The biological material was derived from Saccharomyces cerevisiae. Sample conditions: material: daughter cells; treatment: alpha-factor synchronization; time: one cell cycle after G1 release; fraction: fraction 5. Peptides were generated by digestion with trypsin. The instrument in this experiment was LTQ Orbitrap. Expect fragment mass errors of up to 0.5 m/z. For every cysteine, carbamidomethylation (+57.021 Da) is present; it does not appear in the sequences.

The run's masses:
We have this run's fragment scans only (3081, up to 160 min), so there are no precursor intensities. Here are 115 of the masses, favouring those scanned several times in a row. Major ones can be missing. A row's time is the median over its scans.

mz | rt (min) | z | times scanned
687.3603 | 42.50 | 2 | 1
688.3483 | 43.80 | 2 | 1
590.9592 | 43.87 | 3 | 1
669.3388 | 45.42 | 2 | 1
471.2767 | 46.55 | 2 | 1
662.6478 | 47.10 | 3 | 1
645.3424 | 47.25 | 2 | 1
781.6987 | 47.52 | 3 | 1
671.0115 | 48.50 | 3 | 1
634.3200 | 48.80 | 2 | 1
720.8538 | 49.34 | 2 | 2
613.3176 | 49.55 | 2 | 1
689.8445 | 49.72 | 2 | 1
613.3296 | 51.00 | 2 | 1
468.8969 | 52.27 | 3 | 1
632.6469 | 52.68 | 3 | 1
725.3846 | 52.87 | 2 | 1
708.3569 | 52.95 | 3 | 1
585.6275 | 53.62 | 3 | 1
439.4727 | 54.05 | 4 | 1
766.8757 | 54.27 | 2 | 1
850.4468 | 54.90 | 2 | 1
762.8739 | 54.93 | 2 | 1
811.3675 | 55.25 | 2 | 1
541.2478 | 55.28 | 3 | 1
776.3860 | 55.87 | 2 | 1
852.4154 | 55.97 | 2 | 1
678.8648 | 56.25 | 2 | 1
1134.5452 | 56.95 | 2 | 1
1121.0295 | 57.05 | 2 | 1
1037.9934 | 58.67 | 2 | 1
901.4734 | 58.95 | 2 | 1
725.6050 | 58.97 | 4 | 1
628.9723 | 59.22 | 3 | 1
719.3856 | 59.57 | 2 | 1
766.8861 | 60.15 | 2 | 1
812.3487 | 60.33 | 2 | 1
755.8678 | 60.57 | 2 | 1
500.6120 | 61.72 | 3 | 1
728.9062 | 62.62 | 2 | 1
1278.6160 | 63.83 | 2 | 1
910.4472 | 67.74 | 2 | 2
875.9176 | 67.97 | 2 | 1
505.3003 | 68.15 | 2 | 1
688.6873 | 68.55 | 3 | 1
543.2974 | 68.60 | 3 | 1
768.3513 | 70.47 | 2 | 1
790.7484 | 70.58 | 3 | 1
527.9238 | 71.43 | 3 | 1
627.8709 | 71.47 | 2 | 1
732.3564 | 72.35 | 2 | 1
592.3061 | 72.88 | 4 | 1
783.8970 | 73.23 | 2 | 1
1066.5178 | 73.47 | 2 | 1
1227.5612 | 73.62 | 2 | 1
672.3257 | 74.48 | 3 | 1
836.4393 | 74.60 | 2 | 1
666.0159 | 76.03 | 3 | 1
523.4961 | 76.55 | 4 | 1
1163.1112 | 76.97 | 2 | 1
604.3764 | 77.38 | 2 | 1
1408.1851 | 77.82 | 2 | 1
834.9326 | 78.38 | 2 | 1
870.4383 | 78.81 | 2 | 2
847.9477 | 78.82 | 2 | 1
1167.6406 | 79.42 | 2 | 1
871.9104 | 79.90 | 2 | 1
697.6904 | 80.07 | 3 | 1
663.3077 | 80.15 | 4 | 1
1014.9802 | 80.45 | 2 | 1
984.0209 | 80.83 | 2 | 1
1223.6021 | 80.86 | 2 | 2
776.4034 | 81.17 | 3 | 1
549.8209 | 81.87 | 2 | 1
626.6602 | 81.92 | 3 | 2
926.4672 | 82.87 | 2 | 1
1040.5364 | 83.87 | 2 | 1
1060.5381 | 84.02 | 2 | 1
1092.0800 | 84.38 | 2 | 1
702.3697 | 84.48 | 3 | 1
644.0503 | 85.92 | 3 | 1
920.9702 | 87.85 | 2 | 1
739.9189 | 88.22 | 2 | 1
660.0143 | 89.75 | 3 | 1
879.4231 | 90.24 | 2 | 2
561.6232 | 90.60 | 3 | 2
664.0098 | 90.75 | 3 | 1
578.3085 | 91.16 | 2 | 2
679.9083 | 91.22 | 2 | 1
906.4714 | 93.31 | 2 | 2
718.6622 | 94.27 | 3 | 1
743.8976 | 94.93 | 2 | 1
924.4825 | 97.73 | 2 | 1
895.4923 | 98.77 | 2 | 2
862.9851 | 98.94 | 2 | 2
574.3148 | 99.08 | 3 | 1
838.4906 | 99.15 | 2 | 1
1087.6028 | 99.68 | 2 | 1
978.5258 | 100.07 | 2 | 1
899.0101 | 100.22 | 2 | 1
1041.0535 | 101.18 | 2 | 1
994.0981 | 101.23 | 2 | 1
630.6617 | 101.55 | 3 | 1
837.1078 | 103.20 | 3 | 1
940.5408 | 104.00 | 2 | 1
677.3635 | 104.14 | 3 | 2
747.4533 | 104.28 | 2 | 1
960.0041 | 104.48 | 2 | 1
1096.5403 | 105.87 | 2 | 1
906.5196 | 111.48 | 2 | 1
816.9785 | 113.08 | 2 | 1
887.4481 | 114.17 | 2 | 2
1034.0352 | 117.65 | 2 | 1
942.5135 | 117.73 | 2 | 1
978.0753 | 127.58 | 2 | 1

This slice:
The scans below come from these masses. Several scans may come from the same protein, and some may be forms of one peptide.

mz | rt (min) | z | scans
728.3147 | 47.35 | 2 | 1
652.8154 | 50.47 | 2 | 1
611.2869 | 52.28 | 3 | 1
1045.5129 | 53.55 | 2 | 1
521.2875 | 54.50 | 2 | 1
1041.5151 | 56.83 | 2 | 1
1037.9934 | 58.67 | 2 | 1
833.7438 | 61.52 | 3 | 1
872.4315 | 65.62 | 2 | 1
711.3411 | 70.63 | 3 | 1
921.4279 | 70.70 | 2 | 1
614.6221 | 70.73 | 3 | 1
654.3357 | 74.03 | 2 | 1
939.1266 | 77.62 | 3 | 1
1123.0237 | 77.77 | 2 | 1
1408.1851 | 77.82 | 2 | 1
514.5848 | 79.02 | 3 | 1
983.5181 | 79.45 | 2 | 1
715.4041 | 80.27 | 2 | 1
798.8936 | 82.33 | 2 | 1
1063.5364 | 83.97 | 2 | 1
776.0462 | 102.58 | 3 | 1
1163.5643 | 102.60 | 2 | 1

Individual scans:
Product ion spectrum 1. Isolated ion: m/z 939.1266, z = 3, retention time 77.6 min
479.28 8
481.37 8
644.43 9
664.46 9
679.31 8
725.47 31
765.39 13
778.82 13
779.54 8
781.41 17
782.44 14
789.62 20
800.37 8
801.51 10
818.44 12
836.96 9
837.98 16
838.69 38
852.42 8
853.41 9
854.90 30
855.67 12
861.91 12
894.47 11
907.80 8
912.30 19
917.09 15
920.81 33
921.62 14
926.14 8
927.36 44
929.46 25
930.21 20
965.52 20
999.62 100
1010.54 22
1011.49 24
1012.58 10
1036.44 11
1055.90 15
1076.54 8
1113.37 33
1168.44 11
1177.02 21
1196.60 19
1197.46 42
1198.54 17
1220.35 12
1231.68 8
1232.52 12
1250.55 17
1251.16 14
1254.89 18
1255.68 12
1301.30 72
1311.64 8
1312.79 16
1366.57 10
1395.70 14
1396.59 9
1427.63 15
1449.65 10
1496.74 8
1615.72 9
Top hit: TLTFQNISSDMKPQSTAAETSISTEK, probability 0.99
Source protein: Nucleoporin NUP82 (NUP82, P40368)
Interpreted peaks: y6 at 664.46, y14(2+) at 725.47, y7 at 765.39, y15(2+) at 789.62, b7-H2O at 800.37, b7-NH3 at 801.51, b7 at 818.44, y16(2+) at 854.90, y8 at 894.47, y17(2+) at 912.30, b17-H2O(2+) at 917.09, b17(2+) at 926.14, y9 at 965.52, y19(2+) at 999.62, y10 at 1036.44, y20(2+) at 1055.90, b20(2+) at 1076.54, y21(2+) at 1113.37, y22(2+) or b22(2+) at 1177.02, b23(2+) at 1220.35, y23(2+) at 1250.55, y24(2+) at 1301.30, b12 at 1366.57, y14 at 1449.65

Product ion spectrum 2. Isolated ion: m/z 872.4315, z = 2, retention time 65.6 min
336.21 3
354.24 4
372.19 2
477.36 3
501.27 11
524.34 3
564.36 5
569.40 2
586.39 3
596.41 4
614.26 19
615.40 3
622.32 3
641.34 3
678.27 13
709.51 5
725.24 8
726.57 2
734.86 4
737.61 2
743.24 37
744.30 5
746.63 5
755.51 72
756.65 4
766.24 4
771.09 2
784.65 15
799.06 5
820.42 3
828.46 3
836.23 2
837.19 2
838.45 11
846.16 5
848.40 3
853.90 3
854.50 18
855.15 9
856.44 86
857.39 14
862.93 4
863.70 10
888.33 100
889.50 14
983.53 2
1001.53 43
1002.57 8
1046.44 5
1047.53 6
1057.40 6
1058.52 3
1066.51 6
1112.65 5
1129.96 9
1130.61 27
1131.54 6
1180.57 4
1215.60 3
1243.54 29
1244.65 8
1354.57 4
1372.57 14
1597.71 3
Top hit: FSHELELPINSSGGEK, probability 0.99
Source protein: Nucleoporin NUP133 (NUP133, P36161)
Interpreted peaks: b3-H2O at 354.24, b4 at 501.27, y6 at 564.36, a5 at 586.39, b5-H2O at 596.41, b5 at 614.26, b5 iso1 at 615.40, y12(2+) at 622.32, y7 at 678.27, b6-H2O at 725.24, b6 at 743.24, b6 iso1 at 744.30, y14(2+) at 755.51, y15(2+) at 799.06, a7 at 828.46, b7-H2O at 838.45, b7 at 856.44, b7 iso1 at 857.39, precursor-H2O(2+) at 863.70, y9 at 888.33, y9 iso1 at 889.50, y10-H2O at 983.53, y10 at 1001.53, y10 iso1 at 1002.57, b9 at 1066.51, y11-H2O at 1112.65, y11 at 1130.61, y11 iso1 at 1131.54, b10 at 1180.57, y12 at 1243.54, y12 iso1 at 1244.65, y13 at 1372.57, b15 at 1597.71

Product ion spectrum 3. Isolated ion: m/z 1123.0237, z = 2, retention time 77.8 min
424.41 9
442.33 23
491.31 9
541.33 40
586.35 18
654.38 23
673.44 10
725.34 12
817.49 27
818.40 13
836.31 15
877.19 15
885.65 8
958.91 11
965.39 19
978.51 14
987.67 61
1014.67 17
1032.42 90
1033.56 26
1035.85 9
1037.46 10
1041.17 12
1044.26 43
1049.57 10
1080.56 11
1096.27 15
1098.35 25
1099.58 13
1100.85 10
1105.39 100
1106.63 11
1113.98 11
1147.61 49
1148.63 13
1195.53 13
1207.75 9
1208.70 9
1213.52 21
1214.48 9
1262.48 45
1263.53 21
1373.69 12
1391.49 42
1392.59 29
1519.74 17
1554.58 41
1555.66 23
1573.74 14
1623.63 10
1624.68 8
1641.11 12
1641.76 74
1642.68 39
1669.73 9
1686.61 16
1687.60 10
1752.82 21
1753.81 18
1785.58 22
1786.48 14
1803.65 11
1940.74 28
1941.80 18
Top hit: GTIGFQSYEDDSQYIVHSAK, probability 0.99
Source protein: Pre-mRNA-processing factor 19 (PRP19, P32523)
Interpreted peaks: y4 at 442.33, y5 at 541.33, b6-H2O at 586.35, y6 at 654.38, b7-H2O at 673.44, y7 at 817.49, y7 iso1 at 818.40, b8-H2O at 836.31, y15(2+) at 885.65, y16(2+) at 958.91, b9-H2O at 965.39, y17(2+) at 987.67, b18(2+) or y9-H2O at 1014.67, y9 at 1032.42, y9 iso1 at 1033.56, y18(2+) at 1044.26, b10-H2O at 1080.56, b10 at 1098.35, precursor-H2O(2+) at 1113.98, y10 at 1147.61, y10 iso1 at 1148.63, b11-H2O at 1195.53, b11 at 1213.52, b11 iso1 at 1214.48, y11 at 1262.48, y11 iso1 at 1263.53, y12-H2O at 1373.69, y12 at 1391.49, y12 iso1 at 1392.59, y13 at 1554.58, y13 iso1 at 1555.66, b14-H2O at 1573.74, y14-H2O at 1623.63, y14-H2O iso1 at 1624.68, y14 at 1641.76, y14 iso1 at 1642.68, b15-H2O at 1686.61, b15-H2O iso1 at 1687.60, y15-NH3 at 1752.82, y15-NH3 iso1 at 1753.81, b16 at 1803.65, b17 at 1940.74, b17 iso1 at 1941.80

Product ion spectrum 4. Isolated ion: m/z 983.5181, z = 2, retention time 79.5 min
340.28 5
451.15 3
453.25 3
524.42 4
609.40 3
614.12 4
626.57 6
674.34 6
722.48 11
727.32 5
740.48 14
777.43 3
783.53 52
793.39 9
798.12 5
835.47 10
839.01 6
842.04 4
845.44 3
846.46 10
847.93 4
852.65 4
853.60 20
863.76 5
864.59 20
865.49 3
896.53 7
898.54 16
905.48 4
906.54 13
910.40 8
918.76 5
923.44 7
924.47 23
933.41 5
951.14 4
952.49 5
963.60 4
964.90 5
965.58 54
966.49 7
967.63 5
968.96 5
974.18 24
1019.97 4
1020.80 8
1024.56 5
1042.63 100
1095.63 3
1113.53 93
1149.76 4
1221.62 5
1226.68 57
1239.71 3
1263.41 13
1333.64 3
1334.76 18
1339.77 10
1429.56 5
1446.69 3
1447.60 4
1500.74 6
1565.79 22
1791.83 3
Top hit: GITEPEIIAPVTAHAGFDK, probability 0.99
Source protein: Sphingosine-1-phosphate lyase (DPL1, Q05567)
Interpreted peaks: b6-H2O at 609.40, y12(2+) at 614.12, y6 at 674.34, b7-H2O at 722.48, y7-H2O at 727.32, b7 at 740.48, y15(2+) at 783.53, b8-H2O at 835.47, y8 at 846.46, y16(2+) at 847.93, b8 at 853.60, a9 at 896.53, y17(2+) at 898.54, b9-H2O at 906.54, b18(2+) at 910.40, b9 at 924.47, y10-H2O at 1024.56, y10 at 1042.63, y11-H2O at 1095.63, y11 at 1113.53, b12 at 1221.62, y12 at 1226.68, y13 at 1339.77, b15 at 1500.74, y15 at 1565.79

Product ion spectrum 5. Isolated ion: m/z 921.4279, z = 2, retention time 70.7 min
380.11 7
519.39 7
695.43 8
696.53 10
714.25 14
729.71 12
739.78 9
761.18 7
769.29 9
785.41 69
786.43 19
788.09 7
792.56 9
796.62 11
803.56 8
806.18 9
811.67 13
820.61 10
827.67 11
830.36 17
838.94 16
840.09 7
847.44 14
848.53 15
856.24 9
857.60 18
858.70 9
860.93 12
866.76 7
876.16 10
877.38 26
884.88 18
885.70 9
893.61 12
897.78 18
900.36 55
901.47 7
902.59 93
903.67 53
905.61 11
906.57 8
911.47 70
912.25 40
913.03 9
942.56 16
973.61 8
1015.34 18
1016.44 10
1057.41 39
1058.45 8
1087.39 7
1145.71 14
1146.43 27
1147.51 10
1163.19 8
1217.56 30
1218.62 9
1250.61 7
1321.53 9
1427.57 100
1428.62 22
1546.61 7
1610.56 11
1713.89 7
Top hit: KGTQPLAMDDYFNEGR, probability 0.99
Source protein: GRASP65 homolog protein 1 (GRH1, Q04410)
Interpreted peaks: b7 at 696.53, y12(2+) at 714.25, y6 at 785.41, y6 iso1 at 786.43, b8 at 827.67, y15-H2O(2+) at 848.53, y15(2+) at 857.60, y7 at 900.36, y7 iso1 at 901.47, b9 at 942.56, y8 at 1015.34, y8 iso1 at 1016.44, b10 at 1057.41, b10 iso1 at 1058.45, y9 at 1146.43, y9 iso1 at 1147.51, y10 at 1217.56, y10 iso1 at 1218.62, y12 at 1427.57, y12 iso1 at 1428.62, b14 at 1610.56, y15 at 1713.89

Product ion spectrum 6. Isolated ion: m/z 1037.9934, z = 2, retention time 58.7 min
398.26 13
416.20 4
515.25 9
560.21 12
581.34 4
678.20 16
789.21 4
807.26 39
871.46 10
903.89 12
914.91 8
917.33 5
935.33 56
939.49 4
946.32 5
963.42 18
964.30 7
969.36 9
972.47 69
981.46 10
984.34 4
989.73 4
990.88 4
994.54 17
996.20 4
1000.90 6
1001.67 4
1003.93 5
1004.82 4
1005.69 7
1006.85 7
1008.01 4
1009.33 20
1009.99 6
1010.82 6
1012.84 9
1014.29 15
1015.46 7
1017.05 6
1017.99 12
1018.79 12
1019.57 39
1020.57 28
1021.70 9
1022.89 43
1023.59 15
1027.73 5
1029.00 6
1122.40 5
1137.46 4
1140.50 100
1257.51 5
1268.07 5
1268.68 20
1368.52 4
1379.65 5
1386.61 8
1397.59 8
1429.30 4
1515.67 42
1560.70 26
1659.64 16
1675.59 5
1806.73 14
Top hit: HMFVYEKPPKEEPESDI, probability 0.99
Source protein: Mitochondrial import inner membrane translocase subunit TIM54 (TIM54, P47045)
Interpreted peaks: b3 at 416.20, b4 at 515.25, y5 at 560.21, b5 at 678.20, b6-H2O at 789.21, b6 at 807.26, b14(2+) at 871.46, y15(2+) at 903.89, b15(2+) at 914.91, b7-H2O at 917.33, b7 at 935.33, y8 at 946.32, b16-H2O(2+) at 963.42, y16(2+) at 969.36, b16(2+) at 972.47, b8-H2O at 1014.29, precursor-H2O(2+) at 1029.00, y10-H2O at 1122.40, y10 at 1140.50, b10 at 1257.51, y11 at 1268.68, b11-H2O at 1368.52, y12-H2O at 1379.65, b11 at 1386.61, y12 at 1397.59, b12 at 1515.67, y13 at 1560.70, y14 at 1659.64, y15 at 1806.73

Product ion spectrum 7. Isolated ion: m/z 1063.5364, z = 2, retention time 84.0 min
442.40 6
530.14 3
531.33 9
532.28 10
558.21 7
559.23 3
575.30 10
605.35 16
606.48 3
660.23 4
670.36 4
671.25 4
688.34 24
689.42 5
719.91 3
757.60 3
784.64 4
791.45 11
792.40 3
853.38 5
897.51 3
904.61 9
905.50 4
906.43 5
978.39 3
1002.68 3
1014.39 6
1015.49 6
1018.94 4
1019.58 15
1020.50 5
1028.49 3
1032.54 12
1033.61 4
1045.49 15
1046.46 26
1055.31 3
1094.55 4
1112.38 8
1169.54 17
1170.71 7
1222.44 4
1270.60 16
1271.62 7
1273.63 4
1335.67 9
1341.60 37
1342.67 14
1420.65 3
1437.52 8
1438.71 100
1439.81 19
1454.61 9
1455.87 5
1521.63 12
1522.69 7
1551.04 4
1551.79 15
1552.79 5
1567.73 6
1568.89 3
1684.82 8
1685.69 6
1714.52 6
Top hit: WQEDLIATHQLGEYPLGR, probability 0.99
Source protein: Repressible alkaline phosphatase (PHO8, P11491)
Interpreted peaks: y4 at 442.40, a4 at 531.33, y5 at 605.35, y5 iso1 at 606.48, y14(2+) at 784.64, y7 at 791.45, y7 iso1 at 792.40, y8 at 904.61, y8 iso1 at 905.50, y16(2+) at 906.43, y9-H2O at 1014.39, y9 at 1032.54, y9 iso1 at 1033.61, b9 at 1094.55, y10 at 1169.54, y10 iso1 at 1170.71, b10 at 1222.44, y11 at 1270.60, y11 iso1 at 1271.62, b11 at 1335.67, y12 at 1341.60, y12 iso1 at 1342.67, y13 at 1454.61, b13 at 1521.63, b13 iso1 at 1522.69, y14 at 1567.73, y14 iso1 at 1568.89, b14 at 1684.82, b14 iso1 at 1685.69

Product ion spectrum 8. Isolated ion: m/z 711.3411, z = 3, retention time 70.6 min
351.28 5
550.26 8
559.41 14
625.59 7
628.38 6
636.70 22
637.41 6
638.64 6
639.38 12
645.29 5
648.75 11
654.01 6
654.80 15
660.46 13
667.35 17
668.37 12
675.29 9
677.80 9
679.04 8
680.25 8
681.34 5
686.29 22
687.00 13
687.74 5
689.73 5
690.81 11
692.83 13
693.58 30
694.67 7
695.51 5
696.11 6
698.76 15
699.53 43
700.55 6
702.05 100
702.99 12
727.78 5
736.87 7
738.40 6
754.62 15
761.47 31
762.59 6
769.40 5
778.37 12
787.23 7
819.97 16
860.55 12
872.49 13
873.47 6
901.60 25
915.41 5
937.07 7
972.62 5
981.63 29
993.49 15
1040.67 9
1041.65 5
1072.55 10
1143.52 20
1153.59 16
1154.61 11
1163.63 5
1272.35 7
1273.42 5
Top hit: VACYMSMDKGEVTTGEIIK, probability 0.99
Source protein: 5-formyltetrahydrofolate cyclo-ligase (FAU1, P40099)
Interpreted peaks: y5 at 559.41, y17(3+) at 654.80, y6 at 660.46, b12(2+) at 686.29, y13-H2O(2+) at 702.05, b13(2+) at 736.87, y14(2+) at 754.62, y7 at 761.47, y7 iso1 at 762.59, b14-H2O(2+) at 778.37, y15(2+) at 819.97, y8 at 860.55, y16(2+) at 901.60, b17(2+) at 937.07, y17(2+) at 981.63, b18(2+) at 993.49, b10 at 1143.52

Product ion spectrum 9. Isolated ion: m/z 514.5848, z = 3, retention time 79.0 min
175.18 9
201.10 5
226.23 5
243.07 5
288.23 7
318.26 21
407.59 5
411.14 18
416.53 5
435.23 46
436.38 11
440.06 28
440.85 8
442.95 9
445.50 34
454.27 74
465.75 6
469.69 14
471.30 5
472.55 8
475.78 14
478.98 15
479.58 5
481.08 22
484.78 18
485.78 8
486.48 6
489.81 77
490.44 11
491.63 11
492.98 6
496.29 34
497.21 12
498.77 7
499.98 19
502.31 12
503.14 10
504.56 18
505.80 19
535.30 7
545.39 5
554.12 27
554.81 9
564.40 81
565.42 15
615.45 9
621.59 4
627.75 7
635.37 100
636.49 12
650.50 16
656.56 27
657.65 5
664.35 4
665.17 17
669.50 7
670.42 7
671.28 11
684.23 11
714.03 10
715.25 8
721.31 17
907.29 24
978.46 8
Top hit: NKYEEGWAEFIR, probability 0.99
Source protein: Pre-rRNA-processing protein ESF2 (ESF2, P53743)
Interpreted peaks: y1 at 175.18, b2 at 243.07, y2 at 288.23, y5(2+) at 318.26, y6(2+) at 411.14, y3 at 435.23, y3 iso1 at 436.38, y7(2+) at 440.06, b7(2+) at 454.27, b8(2+) at 489.81, y8(2+) at 504.56, b4 at 535.30, b9-H2O(2+) at 545.39, b9(2+) at 554.12, y4 at 564.40, y4 iso1 at 565.42, b10(2+) at 627.75, y5 at 635.37, y5 iso1 at 636.49, y10(2+) at 650.50, b5 at 664.35, b11(2+) at 684.23, b6 at 721.31, b7 at 907.29, b8 at 978.46

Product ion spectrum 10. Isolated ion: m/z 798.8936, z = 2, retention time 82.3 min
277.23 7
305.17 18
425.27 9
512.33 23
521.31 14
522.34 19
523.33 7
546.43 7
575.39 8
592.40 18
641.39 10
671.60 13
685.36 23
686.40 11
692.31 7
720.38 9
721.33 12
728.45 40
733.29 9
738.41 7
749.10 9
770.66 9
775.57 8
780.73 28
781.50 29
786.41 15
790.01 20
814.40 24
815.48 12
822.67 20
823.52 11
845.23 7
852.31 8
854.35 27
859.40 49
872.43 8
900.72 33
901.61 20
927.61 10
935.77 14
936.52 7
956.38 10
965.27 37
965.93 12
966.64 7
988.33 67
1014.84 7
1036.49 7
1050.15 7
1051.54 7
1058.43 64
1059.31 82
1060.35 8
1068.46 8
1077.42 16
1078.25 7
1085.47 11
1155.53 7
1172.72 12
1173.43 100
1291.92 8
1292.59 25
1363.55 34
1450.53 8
Top hit: FYLNEILPDEESK, probability 0.90
Source protein: Transcriptional activator ARO80 (ARO80, Q04052)
Interpreted peaks: b4-NH3 or y9-H2O(2+) at 521.31, precursor-H2O(2+) at 790.01, y9 at 1059.31, y9 iso1 at 1060.35, y10-H2O at 1155.53, y10 at 1173.43, b11 at 1363.55, b12 at 1450.53

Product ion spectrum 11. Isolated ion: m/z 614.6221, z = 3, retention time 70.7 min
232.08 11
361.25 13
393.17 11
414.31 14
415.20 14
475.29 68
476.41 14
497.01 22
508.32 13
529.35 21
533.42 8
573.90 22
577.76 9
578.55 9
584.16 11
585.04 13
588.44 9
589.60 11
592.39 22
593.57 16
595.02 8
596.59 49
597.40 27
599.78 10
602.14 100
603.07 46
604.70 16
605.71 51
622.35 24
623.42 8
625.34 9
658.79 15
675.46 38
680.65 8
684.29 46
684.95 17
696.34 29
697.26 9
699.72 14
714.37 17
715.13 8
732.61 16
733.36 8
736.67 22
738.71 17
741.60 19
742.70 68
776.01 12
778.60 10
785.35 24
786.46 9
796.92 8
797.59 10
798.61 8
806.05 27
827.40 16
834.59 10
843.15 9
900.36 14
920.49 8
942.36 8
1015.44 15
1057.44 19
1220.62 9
Same neutral mass as scan 5, at another charge and at about the same time. Recurring here: that scan's b7, b8, b9, b10, y6, y7, y8 and y12(2+).
Top hit: KGTQPLAMDDYFNEGR, probability 0.99
Source protein: GRASP65 homolog protein 1 (GRH1, Q04410)
Interpreted peaks: y2 at 232.08, y3 at 361.25, y6(2+) at 393.17, b8(2+) at 414.31, y4 at 475.29, y4 iso1 at 476.41, y8(2+) at 508.32, b10(2+) at 529.35, y9(2+) at 573.90, b11-H2O(2+) or b11-NH3(2+) at 602.14, y5 at 622.35, y5 iso1 at 623.42, b6 at 625.34, b12-H2O(2+) at 675.46, b12(2+) at 684.29, b7 at 696.34, b7 iso1 at 697.26, y12(2+) at 714.37, b13(2+) at 741.60, y13(2+) at 778.60, y6 at 785.35, y6 iso1 at 786.46, b14-H2O(2+) at 796.92, b14(2+) at 806.05, b8 at 827.40, b15(2+) at 834.59, y7 at 900.36, b9 at 942.36, y8 at 1015.44, b10 at 1057.44, b11 at 1220.62

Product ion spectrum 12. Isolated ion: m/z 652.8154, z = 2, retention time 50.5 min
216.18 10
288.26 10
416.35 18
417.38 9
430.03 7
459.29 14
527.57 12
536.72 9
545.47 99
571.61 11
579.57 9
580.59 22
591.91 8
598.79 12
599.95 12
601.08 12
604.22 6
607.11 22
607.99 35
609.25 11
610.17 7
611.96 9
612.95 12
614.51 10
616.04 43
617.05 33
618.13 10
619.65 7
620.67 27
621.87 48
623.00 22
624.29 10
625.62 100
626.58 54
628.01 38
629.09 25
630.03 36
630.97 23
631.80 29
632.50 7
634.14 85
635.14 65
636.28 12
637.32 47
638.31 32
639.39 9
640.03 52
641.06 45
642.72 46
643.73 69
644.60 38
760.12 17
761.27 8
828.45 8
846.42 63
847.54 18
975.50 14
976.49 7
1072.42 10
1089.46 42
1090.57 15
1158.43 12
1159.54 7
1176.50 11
Top hit: SQNEWDELRK, probability 0.99
Source protein: Nucleoporin NUP82 (NUP82, P40368)
Interpreted peaks: b2 at 216.18, y3 at 416.35, b4 at 459.29, y4 or y8(2+) at 545.47, y9(2+) at 609.25, precursor-H2O(2+) at 643.73, b6 at 760.12, b6 iso1 at 761.27, y6-H2O at 828.45, y6 at 846.42, y6 iso1 at 847.54, y7 at 975.50, y7 iso1 at 976.49, y8-NH3 at 1072.42, y8 at 1089.46, y8 iso1 at 1090.57, b9 at 1158.43, b9 iso1 at 1159.54

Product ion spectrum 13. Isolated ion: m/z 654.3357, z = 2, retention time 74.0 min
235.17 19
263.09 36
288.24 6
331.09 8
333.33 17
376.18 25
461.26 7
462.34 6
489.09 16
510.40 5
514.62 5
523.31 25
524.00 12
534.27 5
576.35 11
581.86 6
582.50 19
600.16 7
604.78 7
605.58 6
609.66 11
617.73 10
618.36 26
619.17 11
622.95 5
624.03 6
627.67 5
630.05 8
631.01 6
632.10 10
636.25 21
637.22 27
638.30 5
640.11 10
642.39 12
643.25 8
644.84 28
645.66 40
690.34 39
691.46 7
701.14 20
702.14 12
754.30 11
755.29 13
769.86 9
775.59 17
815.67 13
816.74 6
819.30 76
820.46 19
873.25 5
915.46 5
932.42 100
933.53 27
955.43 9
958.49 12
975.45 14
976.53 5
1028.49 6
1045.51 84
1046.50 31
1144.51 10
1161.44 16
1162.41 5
Top hit: VYILENNEWK, probability 0.99
Source protein: Serine/threonine-protein phosphatase 4 regulatory subunit 3 (PSY2, P40164)
Interpreted peaks: a2 at 235.17, b2 at 263.09, b3 at 376.18, a4 at 461.26, y8(2+) at 523.31, y4 at 576.35, b5-H2O at 600.16, y9(2+) at 604.78, b5 at 618.36, b5 iso1 at 619.17, precursor-H2O(2+) at 645.66, y5 at 690.34, y5 iso1 at 691.46, y6 at 819.30, y6 iso1 at 820.46, y7-NH3 at 915.46, y7 at 932.42, y7 iso1 at 933.53, b8-NH3 at 958.49, b8 at 975.45, b8 iso1 at 976.53, y8-NH3 at 1028.49, y8 at 1045.51, y8 iso1 at 1046.50, b9-NH3 at 1144.51, b9 at 1161.44, b9 iso1 at 1162.41

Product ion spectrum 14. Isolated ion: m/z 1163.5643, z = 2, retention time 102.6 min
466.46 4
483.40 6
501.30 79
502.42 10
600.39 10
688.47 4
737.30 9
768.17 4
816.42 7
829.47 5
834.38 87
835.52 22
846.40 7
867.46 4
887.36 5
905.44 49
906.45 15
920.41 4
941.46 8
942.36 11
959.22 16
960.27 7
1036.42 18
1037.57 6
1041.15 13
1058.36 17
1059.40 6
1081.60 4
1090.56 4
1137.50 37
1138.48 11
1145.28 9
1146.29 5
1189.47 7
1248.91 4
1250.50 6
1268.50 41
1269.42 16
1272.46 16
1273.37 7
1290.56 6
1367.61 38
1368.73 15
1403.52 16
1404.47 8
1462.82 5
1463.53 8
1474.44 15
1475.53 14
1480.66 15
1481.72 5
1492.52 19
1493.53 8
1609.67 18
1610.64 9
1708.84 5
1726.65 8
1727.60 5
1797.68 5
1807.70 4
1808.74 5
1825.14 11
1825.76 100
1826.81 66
Top hit: AVNSDMVEIVMTMAPHVPQEK, probability 0.99
Source protein: CUE domain-containing protein CUE4 (CUE4, Q04201)
Interpreted peaks: y4 at 501.30, y4 iso1 at 502.42, y5 at 600.39, y6 at 737.30, y7-H2O at 816.42, y7 at 834.38, y7 iso1 at 835.52, y8-H2O at 887.36, y8 at 905.44, y8 iso1 at 906.45, y16(2+) at 920.41, b9-H2O at 941.46, b9-NH3 at 942.36, b9 at 959.22, b9 iso1 at 960.27, y9 at 1036.42, y9 iso1 at 1037.57, b10 at 1058.36, b10 iso1 at 1059.40, b20(2+) at 1090.56, y10 at 1137.50, y10 iso1 at 1138.48, b11 at 1189.47, y11-H2O at 1250.50, y11 at 1268.50, y11 iso1 at 1269.42, b12-H2O at 1272.46, b12-H2O iso1 at 1273.37, b12 at 1290.56, y12 at 1367.61, y12 iso1 at 1368.73, b13-H2O at 1403.52, y13 at 1480.66, y13 iso1 at 1481.72, b14 at 1492.52, b14 iso1 at 1493.53, y14 at 1609.67, y14 iso1 at 1610.64, y15 at 1708.84, b16 at 1726.65, b16 iso1 at 1727.60, a17 at 1797.68, b17-H2O at 1807.70, b17-NH3 at 1808.74, b17 at 1825.76, b17 iso1 at 1826.81

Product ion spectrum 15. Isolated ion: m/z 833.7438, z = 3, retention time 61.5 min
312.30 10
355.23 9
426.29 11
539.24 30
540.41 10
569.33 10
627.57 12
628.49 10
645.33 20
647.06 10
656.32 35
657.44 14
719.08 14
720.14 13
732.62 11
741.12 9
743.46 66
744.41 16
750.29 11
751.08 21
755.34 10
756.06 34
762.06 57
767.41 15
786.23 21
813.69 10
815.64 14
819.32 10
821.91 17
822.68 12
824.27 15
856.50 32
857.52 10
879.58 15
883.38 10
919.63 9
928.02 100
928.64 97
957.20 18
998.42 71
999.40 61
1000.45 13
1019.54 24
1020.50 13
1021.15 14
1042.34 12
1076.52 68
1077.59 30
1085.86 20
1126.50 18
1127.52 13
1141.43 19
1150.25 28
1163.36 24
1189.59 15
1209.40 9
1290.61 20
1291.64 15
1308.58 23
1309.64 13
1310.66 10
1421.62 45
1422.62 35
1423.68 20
Top hit: TDENGKPEQPITIGYISSQEHR, probability 0.99
Source protein: Peptidyl-prolyl cis-trans isomerase CYP8 (CPR8, P53728)
Interpreted peaks: y2 at 312.30, y4 at 569.33, b6 at 645.33, b12-H2O(2+) at 647.06, y5 at 656.32, y5 iso1 at 657.44, b14(2+) at 741.12, y6 at 743.46, y6 iso1 at 744.41, y13(2+) at 751.08, y20(3+) at 762.06, y7 at 856.50, y7 iso1 at 857.52, y15(2+) at 879.58, y16(2+) at 928.02, b18-H2O(2+) at 957.20, y8 at 1019.54, y9 at 1076.52, b21(2+) at 1163.36, y10 at 1189.59, y11 at 1290.61, y11 iso1 at 1291.64

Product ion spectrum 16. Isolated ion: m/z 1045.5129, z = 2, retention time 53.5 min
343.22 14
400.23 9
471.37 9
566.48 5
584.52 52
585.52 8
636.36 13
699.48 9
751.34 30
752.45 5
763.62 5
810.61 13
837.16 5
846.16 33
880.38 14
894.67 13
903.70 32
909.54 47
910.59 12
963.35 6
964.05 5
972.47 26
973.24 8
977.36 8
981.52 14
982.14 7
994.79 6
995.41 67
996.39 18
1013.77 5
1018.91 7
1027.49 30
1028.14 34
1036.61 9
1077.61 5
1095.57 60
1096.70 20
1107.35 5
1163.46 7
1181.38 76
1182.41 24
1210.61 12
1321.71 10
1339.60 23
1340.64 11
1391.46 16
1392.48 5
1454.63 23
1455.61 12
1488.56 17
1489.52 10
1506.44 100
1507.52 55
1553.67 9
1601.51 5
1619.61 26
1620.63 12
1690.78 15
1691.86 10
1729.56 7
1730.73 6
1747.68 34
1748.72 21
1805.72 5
Top hit: FHDHVDEDGEPIDIKPVK, probability 0.99
Source protein: Coronin-like protein (CRN1, Q06440)
Interpreted peaks: y3 at 343.22, b3 at 400.23, y4 at 471.37, y5 at 584.52, y5 iso1 at 585.52, b5 at 636.36, y6 at 699.48, b6 at 751.34, b6 iso1 at 752.45, y15(2+) at 846.16, b7 at 880.38, y16(2+) at 903.70, y8 at 909.54, y8 iso1 at 910.59, b17(2+) or y17(2+) at 972.47, b8-H2O at 977.36, b8 at 995.41, b8 iso1 at 996.39, precursor-H2O(2+) at 1036.61, y10-H2O at 1077.61, y10 at 1095.57, y10 iso1 at 1096.70, b10-H2O at 1163.46, b10 at 1181.38, b10 iso1 at 1182.41, y11 at 1210.61, y12-H2O at 1321.71, y12 at 1339.60, y12 iso1 at 1340.64, b12 at 1391.46, b12 iso1 at 1392.48, y13 at 1454.63, y13 iso1 at 1455.61, b13-H2O at 1488.56, b13-H2O iso1 at 1489.52, b13 at 1506.44, b13 iso1 at 1507.52, y14 at 1553.67, b14-H2O at 1601.51, b14 at 1619.61, b14 iso1 at 1620.63, y15 at 1690.78, y15 iso1 at 1691.86, b15-H2O at 1729.56, b15 at 1747.68, b15 iso1 at 1748.72, y16 at 1805.72

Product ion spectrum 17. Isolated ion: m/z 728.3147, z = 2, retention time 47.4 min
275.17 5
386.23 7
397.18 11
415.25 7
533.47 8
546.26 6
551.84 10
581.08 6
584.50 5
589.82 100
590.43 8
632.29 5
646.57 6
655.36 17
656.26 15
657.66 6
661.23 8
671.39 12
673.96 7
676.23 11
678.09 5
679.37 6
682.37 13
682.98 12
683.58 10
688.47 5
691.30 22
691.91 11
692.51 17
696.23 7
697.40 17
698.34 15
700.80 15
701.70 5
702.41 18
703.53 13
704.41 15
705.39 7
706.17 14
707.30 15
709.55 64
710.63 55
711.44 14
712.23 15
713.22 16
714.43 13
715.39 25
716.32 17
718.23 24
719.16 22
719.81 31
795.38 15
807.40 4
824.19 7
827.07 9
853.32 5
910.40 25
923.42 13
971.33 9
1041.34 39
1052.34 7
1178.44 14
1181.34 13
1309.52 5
Top hit: NYHMDYVEEQK, probability 0.99
Source protein: DNA mismatch repair protein MSH3 (MSH3, P25336)
Interpreted peaks: y2 at 275.17, y3-H2O at 386.23, b3-H2O at 397.18, b3 at 415.25, y4 at 533.47, b4 at 546.26, y9(2+) at 589.82, y5 at 632.29, b10(2+) at 655.36, b5 at 661.23, y10(2+) at 671.39, y6 at 795.38, b6-NH3 at 807.40, b6 at 824.19, y7 at 910.40, b7 at 923.42, y8 at 1041.34, b8 at 1052.34, y9 at 1178.44, b9 at 1181.34, b10 at 1309.52

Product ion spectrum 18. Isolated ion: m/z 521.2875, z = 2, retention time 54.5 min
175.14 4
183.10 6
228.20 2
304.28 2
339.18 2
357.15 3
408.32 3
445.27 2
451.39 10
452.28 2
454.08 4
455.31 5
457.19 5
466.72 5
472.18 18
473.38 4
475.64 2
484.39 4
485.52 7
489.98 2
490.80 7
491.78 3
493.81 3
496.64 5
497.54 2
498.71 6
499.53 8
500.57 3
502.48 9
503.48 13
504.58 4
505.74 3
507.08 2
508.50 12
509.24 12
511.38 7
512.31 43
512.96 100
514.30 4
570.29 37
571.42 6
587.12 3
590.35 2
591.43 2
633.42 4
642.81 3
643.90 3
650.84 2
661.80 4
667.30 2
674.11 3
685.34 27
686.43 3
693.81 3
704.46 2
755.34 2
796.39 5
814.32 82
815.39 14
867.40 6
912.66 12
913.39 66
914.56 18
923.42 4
Top hit: GALDDGPKLR, probability 0.95
Source protein: HAT complex component (NTO1, A6ZWS4)
Interpreted peaks: y1 at 175.14, b4-H2O at 339.18, b4 at 357.15, b5-H2O at 454.08, y8(2+) at 457.19, b5 at 472.18, precursor-H2O(2+) at 512.31, y5 at 570.29, y5 iso1 at 571.42, y6-H2O at 667.30, y6 at 685.34, y6 iso1 at 686.43, b9 at 867.40, y8 at 913.39, y8 iso1 at 914.56

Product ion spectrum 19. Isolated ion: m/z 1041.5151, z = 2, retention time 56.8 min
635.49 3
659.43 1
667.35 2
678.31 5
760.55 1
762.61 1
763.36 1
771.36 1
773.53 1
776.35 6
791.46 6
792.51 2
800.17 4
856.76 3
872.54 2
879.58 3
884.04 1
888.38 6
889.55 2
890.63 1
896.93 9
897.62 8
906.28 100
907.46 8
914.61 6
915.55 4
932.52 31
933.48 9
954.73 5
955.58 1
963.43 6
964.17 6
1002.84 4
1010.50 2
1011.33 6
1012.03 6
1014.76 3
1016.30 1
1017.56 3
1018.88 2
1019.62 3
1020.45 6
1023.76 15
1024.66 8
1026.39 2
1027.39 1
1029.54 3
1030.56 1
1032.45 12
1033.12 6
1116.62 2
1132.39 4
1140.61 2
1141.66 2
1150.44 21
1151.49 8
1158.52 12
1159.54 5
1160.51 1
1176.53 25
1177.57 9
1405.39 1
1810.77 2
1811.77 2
Top hit: VGDVLGHLDEDTATSSGRPR, probability 0.99
Source protein: E3 ubiquitin-protein ligase RSP5 (RSP5, P39940)
Interpreted peaks: b7 at 678.31, b8 at 791.46, b8 iso1 at 792.51, y15(2+) at 800.17, b9-H2O at 888.38, b9-H2O iso1 at 889.55, y17-H2O(2+) or b18-H2O(2+) at 896.93, b9 or y17(2+) at 906.28, y9-H2O at 914.61, y9 at 932.52, y9 iso1 at 933.48, y18(2+) at 963.43, b10-H2O at 1017.56, y10-H2O at 1029.54, precursor-H2O(2+) at 1032.45, b11-H2O at 1132.39, b11 at 1150.44, b11 iso1 at 1151.49, y11-H2O at 1158.52, y11 at 1176.53, y11 iso1 at 1177.57

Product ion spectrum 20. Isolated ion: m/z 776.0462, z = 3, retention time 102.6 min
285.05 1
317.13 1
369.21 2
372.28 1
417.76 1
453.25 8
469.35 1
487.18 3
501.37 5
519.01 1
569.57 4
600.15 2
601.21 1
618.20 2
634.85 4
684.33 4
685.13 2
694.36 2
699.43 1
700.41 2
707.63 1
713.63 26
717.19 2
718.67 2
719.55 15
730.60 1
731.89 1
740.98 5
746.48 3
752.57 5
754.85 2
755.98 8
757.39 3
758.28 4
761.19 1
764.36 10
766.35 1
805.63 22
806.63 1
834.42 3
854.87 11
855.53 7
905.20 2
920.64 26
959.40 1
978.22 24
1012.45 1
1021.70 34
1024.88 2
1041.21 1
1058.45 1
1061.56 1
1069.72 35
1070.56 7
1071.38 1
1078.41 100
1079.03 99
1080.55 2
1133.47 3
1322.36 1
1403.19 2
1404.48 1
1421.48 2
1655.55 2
The same neutral mass as scan 14, in a different charge state and at about the same time. The peaks in common include scan 14's y4, y7 and y16(2+).
Top hit: AVNSDMVEIVMTMAPHVPQEK, probability 0.99
Source protein: CUE domain-containing protein CUE4 (CUE4, Q04201)
Interpreted peaks: y8(2+) at 453.25, b5 at 487.18, y4 at 501.37, y10(2+) at 569.57, b6 at 618.20, y11(2+) at 634.85, y12(2+) at 684.33, b7-NH3 at 700.41, y19-H2O(3+) at 713.63, y19(3+) at 719.55, y13(2+) at 740.98, y20(3+) at 752.57, y14(2+) at 805.63, y7 at 834.42, y15(2+) or b16-H2O(2+) at 854.87, y16(2+) at 920.64, y17(2+) at 978.22, y18(2+) at 1021.70, y19-H2O(2+) at 1069.72, y19(2+) at 1078.41, b13 at 1421.48

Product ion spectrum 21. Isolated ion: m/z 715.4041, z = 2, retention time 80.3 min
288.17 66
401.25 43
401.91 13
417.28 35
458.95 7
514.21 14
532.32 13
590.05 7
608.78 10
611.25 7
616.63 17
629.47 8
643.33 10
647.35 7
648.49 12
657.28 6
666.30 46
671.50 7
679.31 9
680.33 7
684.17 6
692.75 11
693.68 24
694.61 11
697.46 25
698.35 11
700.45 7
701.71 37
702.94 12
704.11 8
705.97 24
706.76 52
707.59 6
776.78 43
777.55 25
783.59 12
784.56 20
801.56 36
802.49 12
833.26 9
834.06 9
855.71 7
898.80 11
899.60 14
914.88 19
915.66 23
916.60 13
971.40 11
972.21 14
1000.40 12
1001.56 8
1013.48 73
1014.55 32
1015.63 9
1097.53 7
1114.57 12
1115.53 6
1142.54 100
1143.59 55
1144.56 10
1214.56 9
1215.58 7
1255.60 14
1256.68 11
Top hit: VVTLTDLRDELR, probability 0.99
Source protein: Nucleoporin NUP120 (NUP120, P35729)
Interpreted peaks: y2 at 288.17, y6(2+) at 401.25, y3 at 417.28, y7(2+) at 458.95, b5 or y4-H2O at 514.21, y4 at 532.32, b6-H2O at 611.25, b6 at 629.47, y11(2+) at 666.30, precursor-H2O(2+) at 706.76, y6 at 801.56, y6 iso1 at 802.49, y8-NH3 at 1000.40, y8-NH3 iso1 at 1001.56, b9 at 1013.48, b9 iso1 at 1014.55, a10 at 1114.57, b10 at 1142.54, b10 iso1 at 1143.59, y10-NH3 at 1214.56, y10-NH3 iso1 at 1215.58, b11 at 1255.60, b11 iso1 at 1256.68

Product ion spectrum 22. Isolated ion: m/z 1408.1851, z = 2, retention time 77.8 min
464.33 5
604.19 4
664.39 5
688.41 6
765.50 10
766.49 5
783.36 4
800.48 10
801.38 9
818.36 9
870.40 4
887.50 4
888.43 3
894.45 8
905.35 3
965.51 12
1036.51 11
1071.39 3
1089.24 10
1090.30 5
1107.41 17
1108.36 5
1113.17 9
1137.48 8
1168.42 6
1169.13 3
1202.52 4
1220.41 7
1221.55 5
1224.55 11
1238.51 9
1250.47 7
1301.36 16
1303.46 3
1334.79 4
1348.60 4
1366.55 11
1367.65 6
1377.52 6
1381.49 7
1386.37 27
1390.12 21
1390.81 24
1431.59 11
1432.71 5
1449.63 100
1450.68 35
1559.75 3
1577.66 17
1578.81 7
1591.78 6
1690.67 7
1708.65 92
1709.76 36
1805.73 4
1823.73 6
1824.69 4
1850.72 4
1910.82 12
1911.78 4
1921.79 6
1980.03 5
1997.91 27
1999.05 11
The same neutral mass as scan 1, at another charge and at about the same time. Recurring here: scan 1's y7, y8, y9, y10, y14, y21(2+), y23(2+) and y24(2+).
Top hit: TLTFQNISSDMKPQSTAAETSISTEK, probability 0.99
Source protein: Nucleoporin NUP82 (NUP82, P40368)
Interpreted peaks: y4 at 464.33, y6 at 664.39, b6-NH3 at 688.41, y7 at 765.50, y7 iso1 at 766.49, b7-H2O at 800.48, b7 at 818.36, b8-H2O at 887.50, y8 at 894.45, b8 at 905.35, y9 at 965.51, y10 at 1036.51, b10 at 1107.41, b10 iso1 at 1108.36, y21(2+) at 1113.17, y11 at 1137.48, b11-H2O at 1220.41, y12 at 1224.55, b11 at 1238.51, y23(2+) at 1250.47, y24(2+) at 1301.36, b12-H2O at 1348.60, b12 at 1366.55, b12 iso1 at 1367.65, y14-H2O at 1431.59, y14-H2O iso1 at 1432.71, y14 at 1449.63, y14 iso1 at 1450.68, y15-H2O at 1559.75, y15 at 1577.66, y15 iso1 at 1578.81, b14 at 1591.78, y16-H2O at 1690.67, y16 at 1708.65, y16 iso1 at 1709.76, y17-H2O at 1805.73, y17 at 1823.73, y17 iso1 at 1824.69, b17 at 1850.72, y18 at 1910.82, y18 iso1 at 1911.78, b18 at 1921.79, y19 at 1997.91, y19 iso1 at 1999.05

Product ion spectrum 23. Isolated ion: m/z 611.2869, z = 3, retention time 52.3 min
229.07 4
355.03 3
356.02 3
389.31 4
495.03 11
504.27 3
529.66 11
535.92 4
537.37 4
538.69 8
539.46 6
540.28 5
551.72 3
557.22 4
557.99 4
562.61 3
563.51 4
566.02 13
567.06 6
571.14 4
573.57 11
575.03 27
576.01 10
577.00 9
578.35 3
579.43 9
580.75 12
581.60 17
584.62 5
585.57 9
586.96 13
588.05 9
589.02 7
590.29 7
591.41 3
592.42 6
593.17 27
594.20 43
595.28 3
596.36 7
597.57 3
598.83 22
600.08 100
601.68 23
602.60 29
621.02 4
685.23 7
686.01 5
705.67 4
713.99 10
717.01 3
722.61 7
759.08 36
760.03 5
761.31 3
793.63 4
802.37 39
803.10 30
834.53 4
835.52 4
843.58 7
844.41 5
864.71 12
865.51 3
Top hit: NNSFEHDNLEKDIEK, probability 0.99
Source protein: Ribosome quality control complex subunit 2 (RQC2, Q12532)
Interpreted peaks: b2 at 229.07, y3 at 389.31, y8(2+) at 495.03, y4 at 504.27, y14(3+) at 573.57, y10(2+) at 621.02, y12(2+) at 759.08, y6 at 761.31, y13(2+) at 802.37

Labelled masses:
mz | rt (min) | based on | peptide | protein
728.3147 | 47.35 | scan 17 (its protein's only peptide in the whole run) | NYHMDYVEEQK | MSH3 (rests on one peptide)
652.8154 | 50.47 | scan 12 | SQNEWDELRK | NUP82
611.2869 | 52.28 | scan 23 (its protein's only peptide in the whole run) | NNSFEHDNLEKDIEK | RQC2 (rests on one peptide)
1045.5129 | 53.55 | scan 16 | FHDHVDEDGEPIDIKPVK | CRN1
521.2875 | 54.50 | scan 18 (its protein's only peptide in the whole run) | GALDDGPKLR | NTO1 (rests on one peptide)
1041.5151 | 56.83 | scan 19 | VGDVLGHLDEDTATSSGRPR | RSP5
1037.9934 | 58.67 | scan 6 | HMFVYEKPPKEEPESDI | TIM54
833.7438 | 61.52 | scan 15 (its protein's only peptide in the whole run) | TDENGKPEQPITIGYISSQEHR | CPR8 (rests on one peptide)
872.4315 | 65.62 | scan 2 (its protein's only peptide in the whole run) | FSHELELPINSSGGEK | NUP133 (rests on one peptide)
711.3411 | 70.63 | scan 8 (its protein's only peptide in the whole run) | VACYMSMDKGEVTTGEIIK | FAU1 (rests on one peptide)
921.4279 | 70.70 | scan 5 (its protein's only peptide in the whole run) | KGTQPLAMDDYFNEGR | GRH1 (rests on one peptide)
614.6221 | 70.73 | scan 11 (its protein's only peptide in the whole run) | KGTQPLAMDDYFNEGR | GRH1 (rests on one peptide)
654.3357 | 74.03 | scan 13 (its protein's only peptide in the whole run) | VYILENNEWK | PSY2 (rests on one peptide)
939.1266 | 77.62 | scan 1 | TLTFQNISSDMKPQSTAAETSISTEK | NUP82
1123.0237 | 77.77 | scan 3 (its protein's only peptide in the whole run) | GTIGFQSYEDDSQYIVHSAK | PRP19 (rests on one peptide)
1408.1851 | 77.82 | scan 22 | TLTFQNISSDMKPQSTAAETSISTEK | NUP82
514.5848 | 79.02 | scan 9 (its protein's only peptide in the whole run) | NKYEEGWAEFIR | ESF2 (rests on one peptide)
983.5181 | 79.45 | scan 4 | GITEPEIIAPVTAHAGFDK | DPL1
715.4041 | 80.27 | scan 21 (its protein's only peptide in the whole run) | VVTLTDLRDELR | NUP120 (rests on one peptide)
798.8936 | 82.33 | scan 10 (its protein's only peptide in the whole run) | FYLNEILPDEESK | ARO80 (rests on one peptide)
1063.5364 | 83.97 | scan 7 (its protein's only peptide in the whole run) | WQEDLIATHQLGEYPLGR | PHO8 (rests on one peptide)
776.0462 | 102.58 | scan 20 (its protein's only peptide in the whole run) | AVNSDMVEIVMTMAPHVPQEK | CUE4 (rests on one peptide)
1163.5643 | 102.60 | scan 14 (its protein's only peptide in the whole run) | AVNSDMVEIVMTMAPHVPQEK | CUE4 (rests on one peptide)

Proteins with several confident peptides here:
- Scans 1, 12 and 22: 2 peptides of Nucleoporin NUP82 (NUP82, P40368). These scans cover residues 444-469 and 676-685 of its 713 residues.